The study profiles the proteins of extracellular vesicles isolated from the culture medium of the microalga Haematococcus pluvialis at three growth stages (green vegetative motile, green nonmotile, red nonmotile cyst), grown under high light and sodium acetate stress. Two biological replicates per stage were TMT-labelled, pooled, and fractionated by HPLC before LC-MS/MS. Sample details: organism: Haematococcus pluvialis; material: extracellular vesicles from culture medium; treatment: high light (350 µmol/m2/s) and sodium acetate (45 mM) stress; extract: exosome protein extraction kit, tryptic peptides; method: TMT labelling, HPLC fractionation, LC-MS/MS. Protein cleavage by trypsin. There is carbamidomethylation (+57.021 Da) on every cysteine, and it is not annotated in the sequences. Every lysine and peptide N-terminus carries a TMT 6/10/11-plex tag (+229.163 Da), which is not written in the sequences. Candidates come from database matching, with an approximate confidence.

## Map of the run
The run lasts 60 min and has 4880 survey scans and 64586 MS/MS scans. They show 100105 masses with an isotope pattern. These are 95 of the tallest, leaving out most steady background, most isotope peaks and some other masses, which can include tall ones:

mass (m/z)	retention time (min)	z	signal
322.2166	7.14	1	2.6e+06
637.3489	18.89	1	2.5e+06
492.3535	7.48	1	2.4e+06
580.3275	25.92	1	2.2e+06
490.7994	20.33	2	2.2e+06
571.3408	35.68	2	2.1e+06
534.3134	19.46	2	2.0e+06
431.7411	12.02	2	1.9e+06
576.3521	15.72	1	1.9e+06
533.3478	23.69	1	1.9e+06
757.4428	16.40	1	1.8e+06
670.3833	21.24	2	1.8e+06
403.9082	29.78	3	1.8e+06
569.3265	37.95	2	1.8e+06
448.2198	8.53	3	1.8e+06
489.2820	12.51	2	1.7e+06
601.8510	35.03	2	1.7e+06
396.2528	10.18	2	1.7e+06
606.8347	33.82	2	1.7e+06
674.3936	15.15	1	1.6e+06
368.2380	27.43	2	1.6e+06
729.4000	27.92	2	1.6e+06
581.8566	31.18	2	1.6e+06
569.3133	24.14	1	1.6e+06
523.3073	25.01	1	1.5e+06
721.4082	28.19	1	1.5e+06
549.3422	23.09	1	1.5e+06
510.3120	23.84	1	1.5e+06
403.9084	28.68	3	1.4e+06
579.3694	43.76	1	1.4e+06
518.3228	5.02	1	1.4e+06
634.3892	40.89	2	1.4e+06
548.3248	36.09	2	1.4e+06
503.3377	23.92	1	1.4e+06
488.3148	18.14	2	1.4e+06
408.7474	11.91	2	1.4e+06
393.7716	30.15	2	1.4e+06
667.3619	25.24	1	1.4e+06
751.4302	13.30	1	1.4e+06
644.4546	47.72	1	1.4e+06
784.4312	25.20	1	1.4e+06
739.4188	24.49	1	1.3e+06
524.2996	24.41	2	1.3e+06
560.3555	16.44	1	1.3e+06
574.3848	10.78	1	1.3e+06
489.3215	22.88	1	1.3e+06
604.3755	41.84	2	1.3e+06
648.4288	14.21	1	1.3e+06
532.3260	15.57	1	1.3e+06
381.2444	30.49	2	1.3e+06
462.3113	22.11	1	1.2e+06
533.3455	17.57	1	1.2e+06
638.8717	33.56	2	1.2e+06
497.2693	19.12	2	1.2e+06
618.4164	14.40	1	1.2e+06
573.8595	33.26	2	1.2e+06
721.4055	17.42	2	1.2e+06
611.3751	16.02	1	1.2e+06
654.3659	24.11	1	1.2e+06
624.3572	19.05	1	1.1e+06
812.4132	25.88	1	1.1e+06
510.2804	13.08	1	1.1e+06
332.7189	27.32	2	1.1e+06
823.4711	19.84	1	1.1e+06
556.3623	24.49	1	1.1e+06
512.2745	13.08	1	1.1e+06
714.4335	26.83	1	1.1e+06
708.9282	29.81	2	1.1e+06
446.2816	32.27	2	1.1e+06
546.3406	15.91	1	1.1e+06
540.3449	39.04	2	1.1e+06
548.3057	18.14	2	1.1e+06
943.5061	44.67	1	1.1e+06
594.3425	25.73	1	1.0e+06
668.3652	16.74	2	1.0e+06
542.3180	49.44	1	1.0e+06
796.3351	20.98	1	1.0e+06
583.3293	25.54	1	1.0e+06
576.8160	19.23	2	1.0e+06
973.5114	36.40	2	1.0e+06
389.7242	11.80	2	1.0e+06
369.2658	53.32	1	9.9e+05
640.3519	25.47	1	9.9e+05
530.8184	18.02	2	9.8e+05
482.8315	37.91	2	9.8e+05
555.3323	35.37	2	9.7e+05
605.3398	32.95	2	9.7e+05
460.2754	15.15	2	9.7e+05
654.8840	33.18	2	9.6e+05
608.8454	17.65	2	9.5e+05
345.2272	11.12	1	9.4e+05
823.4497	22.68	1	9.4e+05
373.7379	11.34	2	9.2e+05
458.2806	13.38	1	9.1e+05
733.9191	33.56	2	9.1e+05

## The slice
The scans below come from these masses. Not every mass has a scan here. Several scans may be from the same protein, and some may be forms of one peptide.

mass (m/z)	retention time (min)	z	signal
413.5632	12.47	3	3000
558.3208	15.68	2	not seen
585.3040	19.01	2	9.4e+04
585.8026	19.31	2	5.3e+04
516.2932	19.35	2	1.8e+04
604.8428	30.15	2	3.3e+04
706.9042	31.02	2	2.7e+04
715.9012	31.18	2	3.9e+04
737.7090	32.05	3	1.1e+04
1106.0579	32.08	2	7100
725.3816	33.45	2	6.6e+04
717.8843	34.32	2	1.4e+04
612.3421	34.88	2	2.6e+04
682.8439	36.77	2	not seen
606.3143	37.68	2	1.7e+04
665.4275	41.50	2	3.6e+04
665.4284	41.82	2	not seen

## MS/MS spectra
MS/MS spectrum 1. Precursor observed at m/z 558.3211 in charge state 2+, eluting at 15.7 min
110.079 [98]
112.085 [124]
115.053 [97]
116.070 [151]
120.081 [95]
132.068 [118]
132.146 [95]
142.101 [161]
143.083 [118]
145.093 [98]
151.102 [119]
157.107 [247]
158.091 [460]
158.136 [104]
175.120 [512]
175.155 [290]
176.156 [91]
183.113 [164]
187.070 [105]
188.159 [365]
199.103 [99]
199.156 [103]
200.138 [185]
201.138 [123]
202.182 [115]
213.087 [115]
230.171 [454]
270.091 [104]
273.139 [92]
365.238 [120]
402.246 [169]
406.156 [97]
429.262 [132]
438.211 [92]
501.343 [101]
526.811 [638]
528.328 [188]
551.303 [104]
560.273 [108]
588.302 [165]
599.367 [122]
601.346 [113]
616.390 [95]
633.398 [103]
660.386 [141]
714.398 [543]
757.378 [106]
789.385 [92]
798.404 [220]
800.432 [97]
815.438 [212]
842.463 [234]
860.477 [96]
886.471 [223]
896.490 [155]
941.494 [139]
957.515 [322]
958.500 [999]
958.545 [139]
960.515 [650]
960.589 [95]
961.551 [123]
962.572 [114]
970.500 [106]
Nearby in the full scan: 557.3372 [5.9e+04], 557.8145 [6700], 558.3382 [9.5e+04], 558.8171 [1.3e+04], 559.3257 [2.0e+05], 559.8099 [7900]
Annotation:
y1	175.120
y3	402.246
y5	588.302
y7	815.438
b2	429.262
b3	528.328
b4	599.367
b5	714.398
b6	842.463
y1-H2O	157.107
y1-NH3	158.091
y7-NH3	798.404
imm(R-NH3)	112.085
cleaved tag	230.171
Candidate peptides:
1. AQVADQVR - more likely than not
Protein: DnaJ-like protein C11 C-terminal domain-containing protein (HaLaN_18384, A0A699ZYM0, Haematococcus lacustris), if the peptide is right

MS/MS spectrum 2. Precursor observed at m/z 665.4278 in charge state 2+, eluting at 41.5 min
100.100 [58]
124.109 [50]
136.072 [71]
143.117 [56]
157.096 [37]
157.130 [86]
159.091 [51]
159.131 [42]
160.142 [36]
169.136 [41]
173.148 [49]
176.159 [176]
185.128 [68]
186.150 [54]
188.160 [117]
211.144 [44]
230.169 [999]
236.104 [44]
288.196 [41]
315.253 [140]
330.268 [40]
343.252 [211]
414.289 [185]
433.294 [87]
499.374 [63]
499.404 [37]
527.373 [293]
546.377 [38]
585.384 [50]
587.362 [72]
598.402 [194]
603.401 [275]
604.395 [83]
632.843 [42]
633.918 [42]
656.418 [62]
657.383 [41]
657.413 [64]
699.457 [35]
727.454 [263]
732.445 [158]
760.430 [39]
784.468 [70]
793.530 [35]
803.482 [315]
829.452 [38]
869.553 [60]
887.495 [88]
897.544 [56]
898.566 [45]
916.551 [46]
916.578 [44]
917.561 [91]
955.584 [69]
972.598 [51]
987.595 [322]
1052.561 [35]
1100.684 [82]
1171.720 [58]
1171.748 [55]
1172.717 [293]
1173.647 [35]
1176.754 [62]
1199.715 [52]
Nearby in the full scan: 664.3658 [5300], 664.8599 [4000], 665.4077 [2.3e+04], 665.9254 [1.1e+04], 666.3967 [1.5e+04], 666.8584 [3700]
Annotation:
y2	433.294
y3	546.377
y4	603.401
y5	732.445
y6	803.482
y7	916.578
y8	987.595
b1	343.252
b2	414.289
b3	527.373
b4	598.402
b5	727.454
b6	784.468
b7	897.544
y7-H2O	898.566
a1	315.253
a3	499.374
a5	699.457
precursor-H2O^2+	656.418
internal AL	185.128
cleaved tag	230.169
Candidate peptides:
1. IALAEGLGK - almost certain
Protein: D-3-phosphoglycerate dehydrogenase (HaLaN_05642, A0A699YTQ8, Haematococcus lacustris)

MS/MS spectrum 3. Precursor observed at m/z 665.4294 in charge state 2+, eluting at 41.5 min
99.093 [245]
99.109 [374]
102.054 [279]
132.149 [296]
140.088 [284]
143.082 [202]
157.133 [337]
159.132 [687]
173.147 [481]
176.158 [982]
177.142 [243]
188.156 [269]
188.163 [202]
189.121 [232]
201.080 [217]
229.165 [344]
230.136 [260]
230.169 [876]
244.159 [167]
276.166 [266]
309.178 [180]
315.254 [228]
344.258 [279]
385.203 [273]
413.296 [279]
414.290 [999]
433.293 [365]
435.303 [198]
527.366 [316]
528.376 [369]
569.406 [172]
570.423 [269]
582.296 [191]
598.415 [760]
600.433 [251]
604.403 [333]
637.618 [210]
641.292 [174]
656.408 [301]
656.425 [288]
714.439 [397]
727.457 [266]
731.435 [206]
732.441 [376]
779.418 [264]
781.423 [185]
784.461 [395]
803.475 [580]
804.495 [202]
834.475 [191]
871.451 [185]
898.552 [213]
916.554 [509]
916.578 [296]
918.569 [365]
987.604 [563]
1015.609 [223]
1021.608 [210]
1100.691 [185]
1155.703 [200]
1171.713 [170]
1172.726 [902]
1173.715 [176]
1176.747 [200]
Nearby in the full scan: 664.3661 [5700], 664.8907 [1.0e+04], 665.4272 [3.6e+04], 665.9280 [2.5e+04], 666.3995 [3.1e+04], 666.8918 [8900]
The same precursor as scan 2 and at about the same time. Shared peaks include scan 2's b3, b4, b5, y2, y5, y6, y7 and y8.
Annotation:
y2	433.293
y5	732.441
y6	803.475
y7	916.578
y8	987.604
b2	414.290
b3	527.366
b4	598.415
b5	727.457
y5-H2O	714.439
y7-H2O	898.552
a1	315.254
precursor-H2O^2+	656.425
imm(E)	102.054
cleaved tag	230.169
Candidate peptides:
1. IALAEGLGK - almost certain
Protein: D-3-phosphoglycerate dehydrogenase (HaLaN_05642, A0A699YTQ8, Haematococcus lacustris)

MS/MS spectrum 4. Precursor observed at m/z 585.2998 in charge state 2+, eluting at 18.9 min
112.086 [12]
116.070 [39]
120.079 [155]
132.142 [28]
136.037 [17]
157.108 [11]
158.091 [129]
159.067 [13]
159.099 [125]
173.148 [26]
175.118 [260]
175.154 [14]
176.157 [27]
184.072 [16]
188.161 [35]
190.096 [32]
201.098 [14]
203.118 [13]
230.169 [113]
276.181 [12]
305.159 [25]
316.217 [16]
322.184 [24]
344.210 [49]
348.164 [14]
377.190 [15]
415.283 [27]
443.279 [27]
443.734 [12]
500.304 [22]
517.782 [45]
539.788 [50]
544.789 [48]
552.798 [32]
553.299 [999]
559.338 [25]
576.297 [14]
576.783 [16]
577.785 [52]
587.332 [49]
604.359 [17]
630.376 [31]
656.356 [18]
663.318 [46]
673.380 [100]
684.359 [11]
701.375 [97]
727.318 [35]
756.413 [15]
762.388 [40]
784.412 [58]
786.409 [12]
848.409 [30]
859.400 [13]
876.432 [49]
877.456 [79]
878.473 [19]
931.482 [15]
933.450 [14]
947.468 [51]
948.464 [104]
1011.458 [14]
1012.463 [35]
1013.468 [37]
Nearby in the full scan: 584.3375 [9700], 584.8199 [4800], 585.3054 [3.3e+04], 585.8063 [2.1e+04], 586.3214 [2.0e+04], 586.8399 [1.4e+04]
Annotation:
y1	175.118
y2	322.184
y6	727.318
b1	344.210
b2	443.279
b3	500.304
b4	587.332
b5	701.375
b6	848.409
y1-H2O	157.108
y1-NH3	158.091
y2-NH3	305.159
y6-CH4SO	663.318
y7-CH4SO	762.388
b6-CH4SO	784.412
b7-CH4SO	931.482
a1	316.217
a2	415.283
a4	559.338
a5	673.380
precursor-CH4SO^2+	553.299
precursor-H2O^2+	576.297
precursor-NH3^2+	576.783
imm(R-NH3)	112.086
imm(F)	120.079
cleaved tag	230.169
Candidate peptides:
1. NVGSNM(ox)FR - almost certain
Protein: peptidylprolyl isomerase (HaLaN_03064, A0A699YPQ0, Haematococcus lacustris)

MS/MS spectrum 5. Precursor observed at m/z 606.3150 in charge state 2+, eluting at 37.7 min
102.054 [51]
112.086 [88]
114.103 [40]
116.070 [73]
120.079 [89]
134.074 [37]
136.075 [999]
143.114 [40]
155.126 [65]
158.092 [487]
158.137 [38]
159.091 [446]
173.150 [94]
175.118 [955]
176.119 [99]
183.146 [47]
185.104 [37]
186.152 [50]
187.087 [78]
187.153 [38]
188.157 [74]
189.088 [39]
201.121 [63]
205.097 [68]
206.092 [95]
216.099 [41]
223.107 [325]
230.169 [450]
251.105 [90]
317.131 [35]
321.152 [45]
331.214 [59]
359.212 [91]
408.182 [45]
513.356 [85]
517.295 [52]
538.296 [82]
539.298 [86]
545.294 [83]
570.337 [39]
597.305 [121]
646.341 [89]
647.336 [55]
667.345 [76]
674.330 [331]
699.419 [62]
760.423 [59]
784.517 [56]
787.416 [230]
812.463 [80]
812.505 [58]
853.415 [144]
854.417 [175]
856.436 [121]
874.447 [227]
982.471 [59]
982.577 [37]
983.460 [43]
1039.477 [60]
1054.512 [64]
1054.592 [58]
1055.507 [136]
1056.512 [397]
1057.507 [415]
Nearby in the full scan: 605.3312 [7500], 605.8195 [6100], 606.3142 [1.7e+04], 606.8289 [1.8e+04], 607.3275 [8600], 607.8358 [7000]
Annotation:
y1	175.118
y4	538.296
y5	667.345
y6	853.415
b1	359.212
b2	545.294
b3	674.330
b4	787.416
b5	874.447
y1-NH3	158.092
y2-NH3	321.152
y3-NH3	408.182
b5-H2O	856.436
a1	331.214
a2	517.295
a3	646.341
precursor-H2O^2+	597.305
internal LS	201.121
imm(E)	102.054
imm(R-NH3)	112.086
imm(Y)	136.075
imm(W)	159.091
cleaved tag	230.169
y1 isotope	176.119
Candidate peptides:
1. EWELSYR - almost certain
Protein: Photosystem II protein D1 (psbA, A0A0S2IDG6, Haematococcus lacustris)

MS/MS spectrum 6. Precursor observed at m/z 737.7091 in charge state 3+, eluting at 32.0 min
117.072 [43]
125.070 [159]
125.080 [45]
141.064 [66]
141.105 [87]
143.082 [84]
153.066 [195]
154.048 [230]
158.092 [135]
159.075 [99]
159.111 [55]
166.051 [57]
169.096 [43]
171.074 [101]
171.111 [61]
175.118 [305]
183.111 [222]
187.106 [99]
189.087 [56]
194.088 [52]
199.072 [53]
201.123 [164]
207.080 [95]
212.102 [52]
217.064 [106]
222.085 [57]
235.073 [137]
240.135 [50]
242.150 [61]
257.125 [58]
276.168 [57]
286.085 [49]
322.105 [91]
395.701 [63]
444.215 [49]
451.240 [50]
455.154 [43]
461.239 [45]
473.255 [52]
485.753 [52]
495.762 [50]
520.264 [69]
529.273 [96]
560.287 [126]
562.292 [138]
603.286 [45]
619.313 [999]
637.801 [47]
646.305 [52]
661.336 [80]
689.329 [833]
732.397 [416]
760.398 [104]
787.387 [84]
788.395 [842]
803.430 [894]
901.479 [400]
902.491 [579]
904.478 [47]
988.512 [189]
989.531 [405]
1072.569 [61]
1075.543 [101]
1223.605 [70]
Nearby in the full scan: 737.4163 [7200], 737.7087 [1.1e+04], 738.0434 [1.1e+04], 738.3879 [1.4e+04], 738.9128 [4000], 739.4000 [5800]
Annotation:
y1	175.118
y2	276.168
y4	461.239
y5	562.292
y6	619.313
y7	732.397
y8	803.430
y9	902.491
y10	989.531
y12	1223.605
b3	473.255
b4	560.287
b5	689.329
b6	788.395
b7	901.479
b8	988.512
b9	1075.543
y1-NH3	158.092
y4-NH3	444.215
y11-CH4SO	1072.569
a5	661.336
a6	760.398
internal GT-H2O	141.064
internal GT	159.075
internal SV-CO	159.111
internal SV-H2O	169.096
internal VA	171.111
internal LS-H2O	183.111
internal SV	187.106
internal LS	201.123
internal SM(ox)-CO	207.080
internal SM(ox)-H2O	217.064
internal SM(ox)	235.073
internal ALG	242.150
internal SSM(ox)	322.105
Candidate peptides:
1. GEGSEVLSSM(ox)SVALGTANTR - almost certain
Protein: D-3-phosphoglycerate dehydrogenase (HaLaN_05642, A0A699YTQ8, Haematococcus lacustris)

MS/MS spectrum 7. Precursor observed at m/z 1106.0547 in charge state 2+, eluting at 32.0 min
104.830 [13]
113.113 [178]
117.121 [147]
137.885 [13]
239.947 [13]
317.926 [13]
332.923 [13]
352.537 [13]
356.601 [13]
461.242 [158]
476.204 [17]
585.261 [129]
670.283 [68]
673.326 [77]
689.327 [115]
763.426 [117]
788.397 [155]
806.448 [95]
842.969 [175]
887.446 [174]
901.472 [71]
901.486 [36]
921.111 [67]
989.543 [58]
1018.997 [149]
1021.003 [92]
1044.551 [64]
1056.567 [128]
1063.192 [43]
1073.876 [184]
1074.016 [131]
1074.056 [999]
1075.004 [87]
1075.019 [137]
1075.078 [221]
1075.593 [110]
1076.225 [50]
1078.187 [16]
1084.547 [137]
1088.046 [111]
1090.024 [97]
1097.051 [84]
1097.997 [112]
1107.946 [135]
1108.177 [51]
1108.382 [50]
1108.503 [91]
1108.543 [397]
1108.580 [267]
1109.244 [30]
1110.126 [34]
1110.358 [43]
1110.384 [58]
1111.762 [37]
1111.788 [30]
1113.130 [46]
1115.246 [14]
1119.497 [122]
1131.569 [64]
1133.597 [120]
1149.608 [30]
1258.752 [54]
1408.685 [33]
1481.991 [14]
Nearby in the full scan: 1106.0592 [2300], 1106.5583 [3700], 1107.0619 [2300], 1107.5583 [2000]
The same neutral mass as scan 6, in a different charge state and at about the same time. The peaks in common include scan 6's b5, b6, b7, y4 and y10.
Annotation:
y4	461.242
y10	989.543
b5	689.327
b6	788.397
b7	901.486
b12	1408.685
precursor-CH4SO^2+	1074.056
precursor-H2O^2+	1097.051
Candidate peptides:
1. GEGSEVLSSM(ox)SVALGTANTR - highly likely
Protein: D-3-phosphoglycerate dehydrogenase (HaLaN_05642, A0A699YTQ8, Haematococcus lacustris)

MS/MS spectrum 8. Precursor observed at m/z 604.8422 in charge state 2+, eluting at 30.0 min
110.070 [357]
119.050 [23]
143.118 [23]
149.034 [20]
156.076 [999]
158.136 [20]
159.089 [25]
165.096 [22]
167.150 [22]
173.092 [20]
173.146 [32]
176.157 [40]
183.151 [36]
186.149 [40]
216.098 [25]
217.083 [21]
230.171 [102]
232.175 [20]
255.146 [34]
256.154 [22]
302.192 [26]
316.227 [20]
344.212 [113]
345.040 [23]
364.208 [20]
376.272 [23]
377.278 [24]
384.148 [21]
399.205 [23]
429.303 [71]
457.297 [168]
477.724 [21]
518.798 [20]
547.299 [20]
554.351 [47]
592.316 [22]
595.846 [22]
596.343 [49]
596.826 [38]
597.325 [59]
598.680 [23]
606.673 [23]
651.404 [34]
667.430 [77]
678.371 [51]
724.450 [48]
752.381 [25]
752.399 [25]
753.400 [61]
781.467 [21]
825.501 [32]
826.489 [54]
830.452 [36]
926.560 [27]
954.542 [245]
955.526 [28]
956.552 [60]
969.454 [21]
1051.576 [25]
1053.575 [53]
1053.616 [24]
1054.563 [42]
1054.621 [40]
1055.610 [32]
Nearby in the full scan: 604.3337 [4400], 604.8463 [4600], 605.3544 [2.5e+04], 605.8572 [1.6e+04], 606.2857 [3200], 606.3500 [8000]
Annotation:
y1	156.076
y2	255.146
y7	752.399
b1	344.212
b2	457.297
b3	554.351
b4	667.430
b5	724.450
b6	825.501
b7	954.542
b8	1053.616
a2	429.303
precursor-H2O^2+	595.846
precursor-NH3^2+	596.343
internal PLGTEV	597.325
imm(H)	110.070
cleaved tag	230.171
Candidate peptides:
1. NIPLGTEVH - almost certain
Protein: Large ribosomal subunit protein uL2c (rpl2, A0A0S2ID99, Haematococcus lacustris)

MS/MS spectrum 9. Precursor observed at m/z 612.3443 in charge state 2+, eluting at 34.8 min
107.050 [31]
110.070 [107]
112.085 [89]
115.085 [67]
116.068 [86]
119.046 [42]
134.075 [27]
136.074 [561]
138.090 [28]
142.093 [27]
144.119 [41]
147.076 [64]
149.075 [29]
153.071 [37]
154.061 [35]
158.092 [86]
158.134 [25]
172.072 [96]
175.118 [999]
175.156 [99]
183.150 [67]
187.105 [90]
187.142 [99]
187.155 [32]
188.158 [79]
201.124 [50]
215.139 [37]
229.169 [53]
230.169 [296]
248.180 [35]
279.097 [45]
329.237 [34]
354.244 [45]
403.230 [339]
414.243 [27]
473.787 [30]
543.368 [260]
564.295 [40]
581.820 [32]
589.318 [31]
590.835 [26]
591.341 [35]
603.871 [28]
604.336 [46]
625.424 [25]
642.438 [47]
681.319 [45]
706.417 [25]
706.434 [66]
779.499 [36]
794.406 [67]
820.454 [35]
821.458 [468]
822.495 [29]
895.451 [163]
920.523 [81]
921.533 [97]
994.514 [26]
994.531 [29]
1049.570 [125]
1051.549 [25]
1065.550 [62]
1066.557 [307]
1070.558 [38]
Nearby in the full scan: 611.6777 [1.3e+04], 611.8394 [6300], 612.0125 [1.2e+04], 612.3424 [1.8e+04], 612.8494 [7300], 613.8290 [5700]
Annotation:
y1	175.118
y3	403.230
y5	681.319
y6	794.406
y7	895.451
b1	329.237
b3	543.368
b4	706.434
b5	821.458
b6	920.523
b7	1049.570
y1-NH3	158.092
internal TL-CO	187.142
internal TL	215.139
internal YD	279.097
imm(Y)	136.074
cleaved tag	230.169
Candidate peptides:
1. VTLYDVER - almost certain
Protein: Anaphase-promoting complex subunit 4 (HaLaN_30697, A0A6A0AFF0, Haematococcus lacustris)

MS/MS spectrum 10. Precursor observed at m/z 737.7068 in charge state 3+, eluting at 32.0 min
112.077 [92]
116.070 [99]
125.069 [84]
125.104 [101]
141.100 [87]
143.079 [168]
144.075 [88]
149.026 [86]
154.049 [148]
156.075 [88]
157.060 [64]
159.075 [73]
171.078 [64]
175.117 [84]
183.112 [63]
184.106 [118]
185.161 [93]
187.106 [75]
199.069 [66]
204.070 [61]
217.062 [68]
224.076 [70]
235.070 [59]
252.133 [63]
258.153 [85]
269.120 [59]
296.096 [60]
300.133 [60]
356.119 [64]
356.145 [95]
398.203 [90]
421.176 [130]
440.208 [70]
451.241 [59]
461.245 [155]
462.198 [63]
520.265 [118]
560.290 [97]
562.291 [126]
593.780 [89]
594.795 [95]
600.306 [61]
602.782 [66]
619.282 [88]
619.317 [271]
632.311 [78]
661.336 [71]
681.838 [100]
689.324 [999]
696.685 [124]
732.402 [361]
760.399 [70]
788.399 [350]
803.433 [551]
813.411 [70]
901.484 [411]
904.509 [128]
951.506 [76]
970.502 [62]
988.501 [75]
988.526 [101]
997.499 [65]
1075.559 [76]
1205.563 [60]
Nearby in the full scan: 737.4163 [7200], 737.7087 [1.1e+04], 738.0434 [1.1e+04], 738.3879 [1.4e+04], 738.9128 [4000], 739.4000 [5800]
Same neutral mass as scan 7, in a different charge state and at about the same time. Recurring here: scan 7's b5, b6, b7 and y4.
Annotation:
y1	175.117
y4	461.245
y5	562.291
y6	619.317
y7	732.402
y8	803.433
b4	560.290
b5	689.324
b6	788.399
b7	901.484
b8	988.526
b9	1075.559
y2-H2O	258.153
b8-H2O	970.502
a5	661.336
a6	760.399
internal GT	159.075
internal SM(ox)SV	421.176
Candidate peptides:
1. GEGSEVLSSM(ox)SVALGTANTR - almost certain
Protein: D-3-phosphoglycerate dehydrogenase (HaLaN_05642, A0A699YTQ8, Haematococcus lacustris)

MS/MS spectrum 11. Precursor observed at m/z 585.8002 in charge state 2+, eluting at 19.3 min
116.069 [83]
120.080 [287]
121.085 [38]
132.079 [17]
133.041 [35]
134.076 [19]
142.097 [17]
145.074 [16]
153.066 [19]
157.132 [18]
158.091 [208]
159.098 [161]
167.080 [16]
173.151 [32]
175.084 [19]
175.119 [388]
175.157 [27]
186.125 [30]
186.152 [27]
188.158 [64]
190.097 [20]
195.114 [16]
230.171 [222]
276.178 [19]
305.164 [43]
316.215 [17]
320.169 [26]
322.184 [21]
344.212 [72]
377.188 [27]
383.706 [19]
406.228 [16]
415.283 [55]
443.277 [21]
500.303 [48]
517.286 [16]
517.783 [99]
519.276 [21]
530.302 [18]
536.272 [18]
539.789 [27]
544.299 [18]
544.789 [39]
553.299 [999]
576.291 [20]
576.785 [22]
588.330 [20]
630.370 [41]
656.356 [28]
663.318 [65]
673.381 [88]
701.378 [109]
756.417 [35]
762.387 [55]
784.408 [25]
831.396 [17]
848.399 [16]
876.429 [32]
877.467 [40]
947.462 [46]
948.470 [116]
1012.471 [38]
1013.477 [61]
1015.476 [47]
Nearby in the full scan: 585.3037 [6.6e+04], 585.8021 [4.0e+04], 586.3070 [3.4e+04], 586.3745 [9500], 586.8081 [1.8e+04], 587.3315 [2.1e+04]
Annotation:
y1	175.119
y2	322.184
b1	344.212
b2	443.277
b3	500.303
b5	701.378
b6	848.399
y1-NH3	158.091
y2-NH3	305.164
y6-CH4SO	663.318
y7-CH4SO	762.387
b6-CH4SO	784.408
b6-NH3	831.396
a1	316.215
a2	415.283
a5	673.381
precursor-CH4SO^2+	553.299
precursor-H2O^2+	576.291
precursor-NH3^2+	576.785
imm(F)	120.080
cleaved tag	230.171
imm(F) isotope	121.085
Candidate peptides:
1. NVGSNM(ox)FR with an M+1 precursor - almost certain
Protein: peptidylprolyl isomerase (HaLaN_03064, A0A699YPQ0, Haematococcus lacustris)

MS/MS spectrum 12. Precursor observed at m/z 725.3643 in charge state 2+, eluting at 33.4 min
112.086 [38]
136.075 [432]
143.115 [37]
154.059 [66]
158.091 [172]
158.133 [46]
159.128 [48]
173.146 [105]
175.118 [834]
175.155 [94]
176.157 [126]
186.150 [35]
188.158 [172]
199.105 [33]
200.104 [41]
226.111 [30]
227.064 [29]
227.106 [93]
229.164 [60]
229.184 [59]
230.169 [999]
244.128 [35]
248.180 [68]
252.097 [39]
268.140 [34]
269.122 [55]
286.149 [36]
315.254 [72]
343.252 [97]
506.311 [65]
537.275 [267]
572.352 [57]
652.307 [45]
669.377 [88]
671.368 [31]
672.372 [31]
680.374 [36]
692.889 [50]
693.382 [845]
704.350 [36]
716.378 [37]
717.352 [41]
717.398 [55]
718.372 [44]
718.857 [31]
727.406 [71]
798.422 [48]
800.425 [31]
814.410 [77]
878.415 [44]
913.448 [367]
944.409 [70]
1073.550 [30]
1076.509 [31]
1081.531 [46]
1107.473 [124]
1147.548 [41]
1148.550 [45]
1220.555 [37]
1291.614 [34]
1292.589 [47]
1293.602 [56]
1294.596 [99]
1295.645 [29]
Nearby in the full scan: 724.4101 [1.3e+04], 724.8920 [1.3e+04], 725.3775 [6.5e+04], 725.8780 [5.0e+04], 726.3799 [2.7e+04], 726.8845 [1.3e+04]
Annotation:
y1	175.118
y4	537.275
y5	652.307
y7	944.409
y8	1107.473
b1	343.252
b2	506.311
b3	669.377
b4	798.422
b5	913.448
b6	1076.509
b7	1147.548
y1-NH3	158.091
y2-NH3	286.149
a1	315.254
imm(R-NH3)	112.086
imm(Y)	136.075
cleaved tag	230.169
b7 isotope	1148.550
Candidate peptides:
1. IYYEDYAQR - almost certain
Protein: EF-hand domain-containing protein (HaLaN_07360, A0A699YQE0, Haematococcus lacustris)

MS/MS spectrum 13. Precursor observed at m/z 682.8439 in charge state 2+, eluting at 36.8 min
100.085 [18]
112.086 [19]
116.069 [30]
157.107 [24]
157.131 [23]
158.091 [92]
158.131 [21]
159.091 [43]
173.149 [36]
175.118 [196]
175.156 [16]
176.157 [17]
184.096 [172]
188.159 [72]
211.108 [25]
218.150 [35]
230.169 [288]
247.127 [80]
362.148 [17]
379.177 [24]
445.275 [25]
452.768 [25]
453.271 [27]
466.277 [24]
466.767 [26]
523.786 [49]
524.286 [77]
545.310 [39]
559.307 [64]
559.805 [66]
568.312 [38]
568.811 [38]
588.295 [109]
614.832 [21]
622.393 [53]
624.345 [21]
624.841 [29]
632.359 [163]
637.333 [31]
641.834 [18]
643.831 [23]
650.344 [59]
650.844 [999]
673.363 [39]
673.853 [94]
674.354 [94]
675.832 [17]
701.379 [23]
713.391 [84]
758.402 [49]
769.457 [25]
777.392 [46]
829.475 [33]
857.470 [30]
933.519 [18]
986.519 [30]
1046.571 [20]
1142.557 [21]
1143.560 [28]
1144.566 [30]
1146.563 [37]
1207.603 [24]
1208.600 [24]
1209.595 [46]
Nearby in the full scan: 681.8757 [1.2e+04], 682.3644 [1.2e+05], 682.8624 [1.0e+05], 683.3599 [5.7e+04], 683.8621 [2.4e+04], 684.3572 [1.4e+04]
Annotation:
y1	175.118
y3	379.177
y7	777.392
b3	588.295
b4	701.379
b5	758.402
b6	857.470
b7	986.519
y1-H2O	157.107
y1-NH3	158.091
y3-NH3	362.148
y7-CH4SO	713.391
a2	445.275
a6	829.475
precursor-CH4SO^2+	650.844
precursor-H2O^2+	673.853
imm(R-NH3)	112.086
imm(W)	159.091
cleaved tag	230.169
precursor-H2O^2+ isotope	674.354
Candidate peptides:
1. GWDLGVEGM(ox)R - almost certain
Protein: peptidylprolyl isomerase (HaLaN_03064, A0A699YPQ0, Haematococcus lacustris)

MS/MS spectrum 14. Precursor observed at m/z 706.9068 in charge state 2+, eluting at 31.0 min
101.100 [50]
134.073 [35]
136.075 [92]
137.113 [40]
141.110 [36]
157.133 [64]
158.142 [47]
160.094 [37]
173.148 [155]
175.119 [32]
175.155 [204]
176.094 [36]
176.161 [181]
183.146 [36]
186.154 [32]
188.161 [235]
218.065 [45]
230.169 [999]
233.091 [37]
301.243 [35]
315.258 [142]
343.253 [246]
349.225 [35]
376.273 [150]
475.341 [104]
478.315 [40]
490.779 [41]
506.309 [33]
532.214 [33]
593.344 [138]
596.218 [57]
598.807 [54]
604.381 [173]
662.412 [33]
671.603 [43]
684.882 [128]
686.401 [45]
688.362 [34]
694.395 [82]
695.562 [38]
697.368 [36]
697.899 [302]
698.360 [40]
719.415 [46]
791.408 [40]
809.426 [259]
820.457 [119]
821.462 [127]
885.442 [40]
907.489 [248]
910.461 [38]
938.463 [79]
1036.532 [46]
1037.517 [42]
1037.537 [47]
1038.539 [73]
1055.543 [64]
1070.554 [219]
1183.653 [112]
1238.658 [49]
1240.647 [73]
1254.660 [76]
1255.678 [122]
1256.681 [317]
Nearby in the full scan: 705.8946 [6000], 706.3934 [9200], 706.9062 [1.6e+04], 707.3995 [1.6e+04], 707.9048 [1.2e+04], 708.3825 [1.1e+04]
Annotation:
y1	376.273
y2	475.341
y3	604.381
y4	719.415
y5	820.457
y6	907.489
y7	1070.554
b1	343.253
b2	506.309
b3	593.344
b4	694.395
b5	809.426
b6	938.463
b7	1037.537
b5-H2O	791.408
a1	315.258
a2	478.315
precursor-H2O^2+	697.899
imm(Y)	136.075
cleaved tag	230.169
Candidate peptides:
1. LYSTDEVK - almost certain
Protein: 5'-3' exoribonuclease 1 (HaLaN_18267, A0A699ZFQ4, Haematococcus lacustris)

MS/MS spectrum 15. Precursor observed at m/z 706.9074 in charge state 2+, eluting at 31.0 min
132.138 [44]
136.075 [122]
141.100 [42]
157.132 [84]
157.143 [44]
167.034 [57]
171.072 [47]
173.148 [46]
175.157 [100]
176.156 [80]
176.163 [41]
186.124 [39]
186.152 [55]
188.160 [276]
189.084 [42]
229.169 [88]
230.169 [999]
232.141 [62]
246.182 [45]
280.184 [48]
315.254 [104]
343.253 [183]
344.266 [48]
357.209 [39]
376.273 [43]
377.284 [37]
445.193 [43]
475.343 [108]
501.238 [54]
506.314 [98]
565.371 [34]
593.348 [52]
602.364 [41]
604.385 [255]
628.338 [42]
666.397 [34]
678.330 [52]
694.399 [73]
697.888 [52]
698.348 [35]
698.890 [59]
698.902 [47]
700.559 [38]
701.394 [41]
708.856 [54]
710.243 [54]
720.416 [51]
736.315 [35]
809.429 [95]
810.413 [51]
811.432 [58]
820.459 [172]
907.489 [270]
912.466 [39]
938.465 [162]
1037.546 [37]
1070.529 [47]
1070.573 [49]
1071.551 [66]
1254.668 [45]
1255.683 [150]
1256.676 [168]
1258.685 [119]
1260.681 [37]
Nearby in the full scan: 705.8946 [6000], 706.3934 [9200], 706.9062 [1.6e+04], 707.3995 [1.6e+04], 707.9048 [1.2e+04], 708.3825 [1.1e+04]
The same precursor as scan 14 and at about the same time. The peaks in common include scan 14's b5, b6, b7, y1, y2, y3, y5 and y6.
Annotation:
y1	376.273
y2	475.343
y3	604.385
y5	820.459
y6	907.489
b1	343.253
b2	506.314
b3	593.348
b4	694.399
b5	809.429
b6	938.465
b7	1037.546
y4-H2O	701.394
a1	315.254
a4	666.397
precursor-H2O^2+	697.888
internal TDEV	445.193
imm(Y)	136.075
cleaved tag	230.169
Candidate peptides:
1. LYSTDEVK - almost certain
Protein: 5'-3' exoribonuclease 1 (HaLaN_18267, A0A699ZFQ4, Haematococcus lacustris)

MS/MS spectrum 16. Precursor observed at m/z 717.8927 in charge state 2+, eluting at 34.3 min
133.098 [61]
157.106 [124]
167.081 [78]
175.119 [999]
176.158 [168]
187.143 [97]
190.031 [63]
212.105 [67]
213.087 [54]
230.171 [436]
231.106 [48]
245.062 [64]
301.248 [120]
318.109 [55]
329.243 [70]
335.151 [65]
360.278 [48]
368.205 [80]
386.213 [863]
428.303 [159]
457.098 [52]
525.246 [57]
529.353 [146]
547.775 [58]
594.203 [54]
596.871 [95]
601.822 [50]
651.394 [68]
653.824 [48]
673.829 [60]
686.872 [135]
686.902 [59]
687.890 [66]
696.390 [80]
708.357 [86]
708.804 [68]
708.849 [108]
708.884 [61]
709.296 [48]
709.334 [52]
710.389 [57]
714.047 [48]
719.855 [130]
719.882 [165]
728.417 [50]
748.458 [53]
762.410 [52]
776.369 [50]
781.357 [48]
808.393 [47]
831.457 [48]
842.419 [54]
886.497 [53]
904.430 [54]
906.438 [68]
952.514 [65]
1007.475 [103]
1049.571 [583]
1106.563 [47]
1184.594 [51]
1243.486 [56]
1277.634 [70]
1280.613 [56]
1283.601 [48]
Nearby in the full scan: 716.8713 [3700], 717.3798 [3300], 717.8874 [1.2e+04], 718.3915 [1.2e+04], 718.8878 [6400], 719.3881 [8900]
Annotation:
y1	175.119
y3	386.213
y7	906.438
y8	1007.475
b1	329.243
b2	428.303
b3	529.353
b7	1049.571
y3-H2O	368.205
a1	301.248
precursor-H2O^2+	708.884
internal DP	213.087
cleaved tag	230.171
Candidate peptides:
1. VVTIEYDPNR - almost certain
Protein: Large ribosomal subunit protein uL2c (rpl2, A0A0S2ID99, Haematococcus lacustris)

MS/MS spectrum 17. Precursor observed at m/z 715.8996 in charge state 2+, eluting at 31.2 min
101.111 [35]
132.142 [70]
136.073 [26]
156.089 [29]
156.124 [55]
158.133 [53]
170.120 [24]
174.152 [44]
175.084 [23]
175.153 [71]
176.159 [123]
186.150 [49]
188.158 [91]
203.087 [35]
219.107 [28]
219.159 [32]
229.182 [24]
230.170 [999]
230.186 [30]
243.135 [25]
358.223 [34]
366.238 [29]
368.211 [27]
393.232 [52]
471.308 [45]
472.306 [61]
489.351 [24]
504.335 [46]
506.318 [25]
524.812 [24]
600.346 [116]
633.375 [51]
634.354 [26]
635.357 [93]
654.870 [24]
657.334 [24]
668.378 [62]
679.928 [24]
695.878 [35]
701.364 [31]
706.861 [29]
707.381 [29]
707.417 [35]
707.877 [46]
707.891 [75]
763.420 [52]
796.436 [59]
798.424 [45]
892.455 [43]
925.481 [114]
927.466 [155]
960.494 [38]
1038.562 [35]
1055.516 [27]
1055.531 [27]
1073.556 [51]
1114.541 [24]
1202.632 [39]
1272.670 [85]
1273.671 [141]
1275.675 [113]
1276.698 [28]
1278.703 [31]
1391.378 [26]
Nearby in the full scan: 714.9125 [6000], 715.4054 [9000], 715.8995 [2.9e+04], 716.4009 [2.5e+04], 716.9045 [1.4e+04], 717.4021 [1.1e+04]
Annotation:
y2	504.335
y3	633.375
y4	796.436
y5	925.481
y6	1038.562
b1	393.232
b2	506.318
b3	635.357
b4	798.424
b5	927.466
b6	1055.531
precursor-NH3^2+	707.381
imm(Y)	136.073
cleaved tag	230.170
precursor-NH3^2+ isotope	707.877
Candidate peptides:
1. YIEYEQK - almost certain
Protein: U3 small nucleolar RNA-associated protein 6 N-terminal domain-containing protein (HaLaN_19857, A0A699ZI41, Haematococcus lacustris)

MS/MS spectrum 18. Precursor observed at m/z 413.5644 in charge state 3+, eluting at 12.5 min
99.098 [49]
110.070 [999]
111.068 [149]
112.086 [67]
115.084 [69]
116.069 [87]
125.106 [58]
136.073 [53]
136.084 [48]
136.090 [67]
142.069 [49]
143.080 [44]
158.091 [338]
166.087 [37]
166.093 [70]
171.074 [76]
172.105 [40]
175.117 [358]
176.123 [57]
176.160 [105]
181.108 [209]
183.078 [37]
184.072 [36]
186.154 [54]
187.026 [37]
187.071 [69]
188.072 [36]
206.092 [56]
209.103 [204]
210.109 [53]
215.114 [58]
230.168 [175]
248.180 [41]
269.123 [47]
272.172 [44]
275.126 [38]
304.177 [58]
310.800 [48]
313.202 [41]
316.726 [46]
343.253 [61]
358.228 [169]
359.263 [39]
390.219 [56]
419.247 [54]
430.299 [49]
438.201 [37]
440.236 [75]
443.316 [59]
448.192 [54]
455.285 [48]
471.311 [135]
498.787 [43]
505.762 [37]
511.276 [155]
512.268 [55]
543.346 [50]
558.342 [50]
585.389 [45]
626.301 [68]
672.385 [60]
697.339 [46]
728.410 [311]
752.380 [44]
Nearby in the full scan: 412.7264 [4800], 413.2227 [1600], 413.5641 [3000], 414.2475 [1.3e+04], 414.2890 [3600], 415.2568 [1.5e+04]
Annotation:
y1	175.117
y4	440.236
y5	511.276
y6	626.301
y7	697.339
b1	358.228
b2	471.311
b5	728.410
y1-NH3	158.091
y2-NH3	215.114
a2	443.316
internal AA	143.080
internal AH-CO	181.108
internal AD	187.071
internal AH	209.103
imm(H)	110.070
imm(R-NH3)	112.086
cleaved tag	230.168
y1 isotope	176.123
Candidate peptides:
1. QLAADAHAGR - almost certain
Protein: ABC transporter domain-containing protein (HaLaN_28837, A0A6A0ABL6, Haematococcus lacustris)

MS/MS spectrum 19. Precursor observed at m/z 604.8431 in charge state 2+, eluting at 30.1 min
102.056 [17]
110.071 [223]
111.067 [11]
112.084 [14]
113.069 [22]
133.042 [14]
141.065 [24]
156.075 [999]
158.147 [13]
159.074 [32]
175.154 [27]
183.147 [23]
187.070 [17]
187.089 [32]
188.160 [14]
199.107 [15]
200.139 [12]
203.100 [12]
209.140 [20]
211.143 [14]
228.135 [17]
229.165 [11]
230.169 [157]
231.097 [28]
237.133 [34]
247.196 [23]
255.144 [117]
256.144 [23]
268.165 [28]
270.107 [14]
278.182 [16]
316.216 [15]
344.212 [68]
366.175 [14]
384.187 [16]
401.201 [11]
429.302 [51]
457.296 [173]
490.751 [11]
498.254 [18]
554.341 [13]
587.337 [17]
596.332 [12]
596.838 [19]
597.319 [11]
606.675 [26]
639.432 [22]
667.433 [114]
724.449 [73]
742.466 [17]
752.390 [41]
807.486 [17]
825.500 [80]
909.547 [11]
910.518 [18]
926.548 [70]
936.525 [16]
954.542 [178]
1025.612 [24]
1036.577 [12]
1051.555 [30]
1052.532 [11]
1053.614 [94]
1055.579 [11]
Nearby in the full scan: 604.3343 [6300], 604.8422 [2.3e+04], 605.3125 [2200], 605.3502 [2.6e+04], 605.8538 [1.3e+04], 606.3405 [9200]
The same precursor as scan 8 and at about the same time. The peaks in common include that scan's b4, b5, b6, b7, b8, y1, y2 and y7.
Annotation:
y1	156.075
y2	255.144
y3	384.187
y7	752.390
b1	344.212
b2	457.296
b4	667.433
b5	724.449
b6	825.500
b7	954.542
b8	1053.614
y2-H2O	237.133
y3-H2O	366.175
b6-H2O	807.486
b7-H2O	936.525
b8-NH3	1036.577
a1	316.216
a2	429.302
a4	639.432
a7	926.548
a8	1025.612
precursor-NH3^2+	596.332
internal GT-H2O	141.065
internal GT	159.074
internal IP-CO	183.147
internal TE-CO	203.100
internal IP	211.143
internal TE	231.097
internal PLG	268.165
internal LGTE	401.201
internal PLGTE	498.254
internal PLGTEV	597.319
imm(E)	102.056
imm(H)	110.071
cleaved tag	230.169
Candidate peptides:
1. NIPLGTEVH - almost certain
Protein: Large ribosomal subunit protein uL2c (rpl2, A0A0S2ID99, Haematococcus lacustris)

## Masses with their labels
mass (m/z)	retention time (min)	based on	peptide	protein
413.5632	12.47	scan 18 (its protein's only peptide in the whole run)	QLAADAHAGR	ABC transporter domain-containing protein (A0A6A0ABL6) (rests on one peptide)
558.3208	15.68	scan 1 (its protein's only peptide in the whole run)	AQVADQVR (uncertain)	DnaJ-like protein C11 C-terminal domain-containing protein (A0A699ZYM0), if the peptide is right (rests on one peptide)
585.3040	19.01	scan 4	NVGSNM(ox)FR	peptidylprolyl isomerase (A0A699YPQ0)
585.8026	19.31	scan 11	NVGSNM(ox)FR with an M+1 precursor	peptidylprolyl isomerase (A0A699YPQ0)
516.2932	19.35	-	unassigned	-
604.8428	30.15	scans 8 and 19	NIPLGTEVH	rpl2
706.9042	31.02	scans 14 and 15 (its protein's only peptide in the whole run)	LYSTDEVK	5'-3' exoribonuclease 1 (A0A699ZFQ4) (rests on one peptide)
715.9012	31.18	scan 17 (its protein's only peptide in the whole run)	YIEYEQK	U3 small nucleolar RNA-associated protein 6 N-terminal domain-containing protein (A0A699ZI41) (rests on one peptide)
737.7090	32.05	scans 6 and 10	GEGSEVLSSM(ox)SVALGTANTR	D-3-phosphoglycerate dehydrogenase (A0A699YTQ8)
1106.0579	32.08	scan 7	GEGSEVLSSM(ox)SVALGTANTR	D-3-phosphoglycerate dehydrogenase (A0A699YTQ8)
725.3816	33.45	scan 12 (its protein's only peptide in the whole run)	IYYEDYAQR	EF-hand domain-containing protein (A0A699YQE0) (rests on one peptide)
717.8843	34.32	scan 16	VVTIEYDPNR	rpl2
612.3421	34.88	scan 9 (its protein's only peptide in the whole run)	VTLYDVER	Anaphase-promoting complex subunit 4 (A0A6A0AFF0) (rests on one peptide)
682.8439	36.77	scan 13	GWDLGVEGM(ox)R	peptidylprolyl isomerase (A0A699YPQ0)
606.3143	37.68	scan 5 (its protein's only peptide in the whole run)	EWELSYR	psbA (rests on one peptide)
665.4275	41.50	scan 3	IALAEGLGK	D-3-phosphoglycerate dehydrogenase (A0A699YTQ8)
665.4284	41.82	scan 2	IALAEGLGK	D-3-phosphoglycerate dehydrogenase (A0A699YTQ8)

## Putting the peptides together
- Scans 2, 3, 6, 7 and 10: 2 peptides of D-3-phosphoglycerate dehydrogenase (HaLaN_05642, A0A699YTQ8, Haematococcus lacustris). These scans cover residues 128-136 and 207-226 of its 230 residues.
- Scans 4, 11 and 13: 2 peptides of peptidylprolyl isomerase (HaLaN_03064, A0A699YPQ0, Haematococcus lacustris). These scans cover residues 254-263 and 401-408 of its 716 residues.
- Scans 8, 16 and 19: 2 peptides of Large ribosomal subunit protein uL2c (rpl2, A0A0S2ID99, Haematococcus lacustris). These scans cover residues 78-87 and 134-142 of its 275 residues.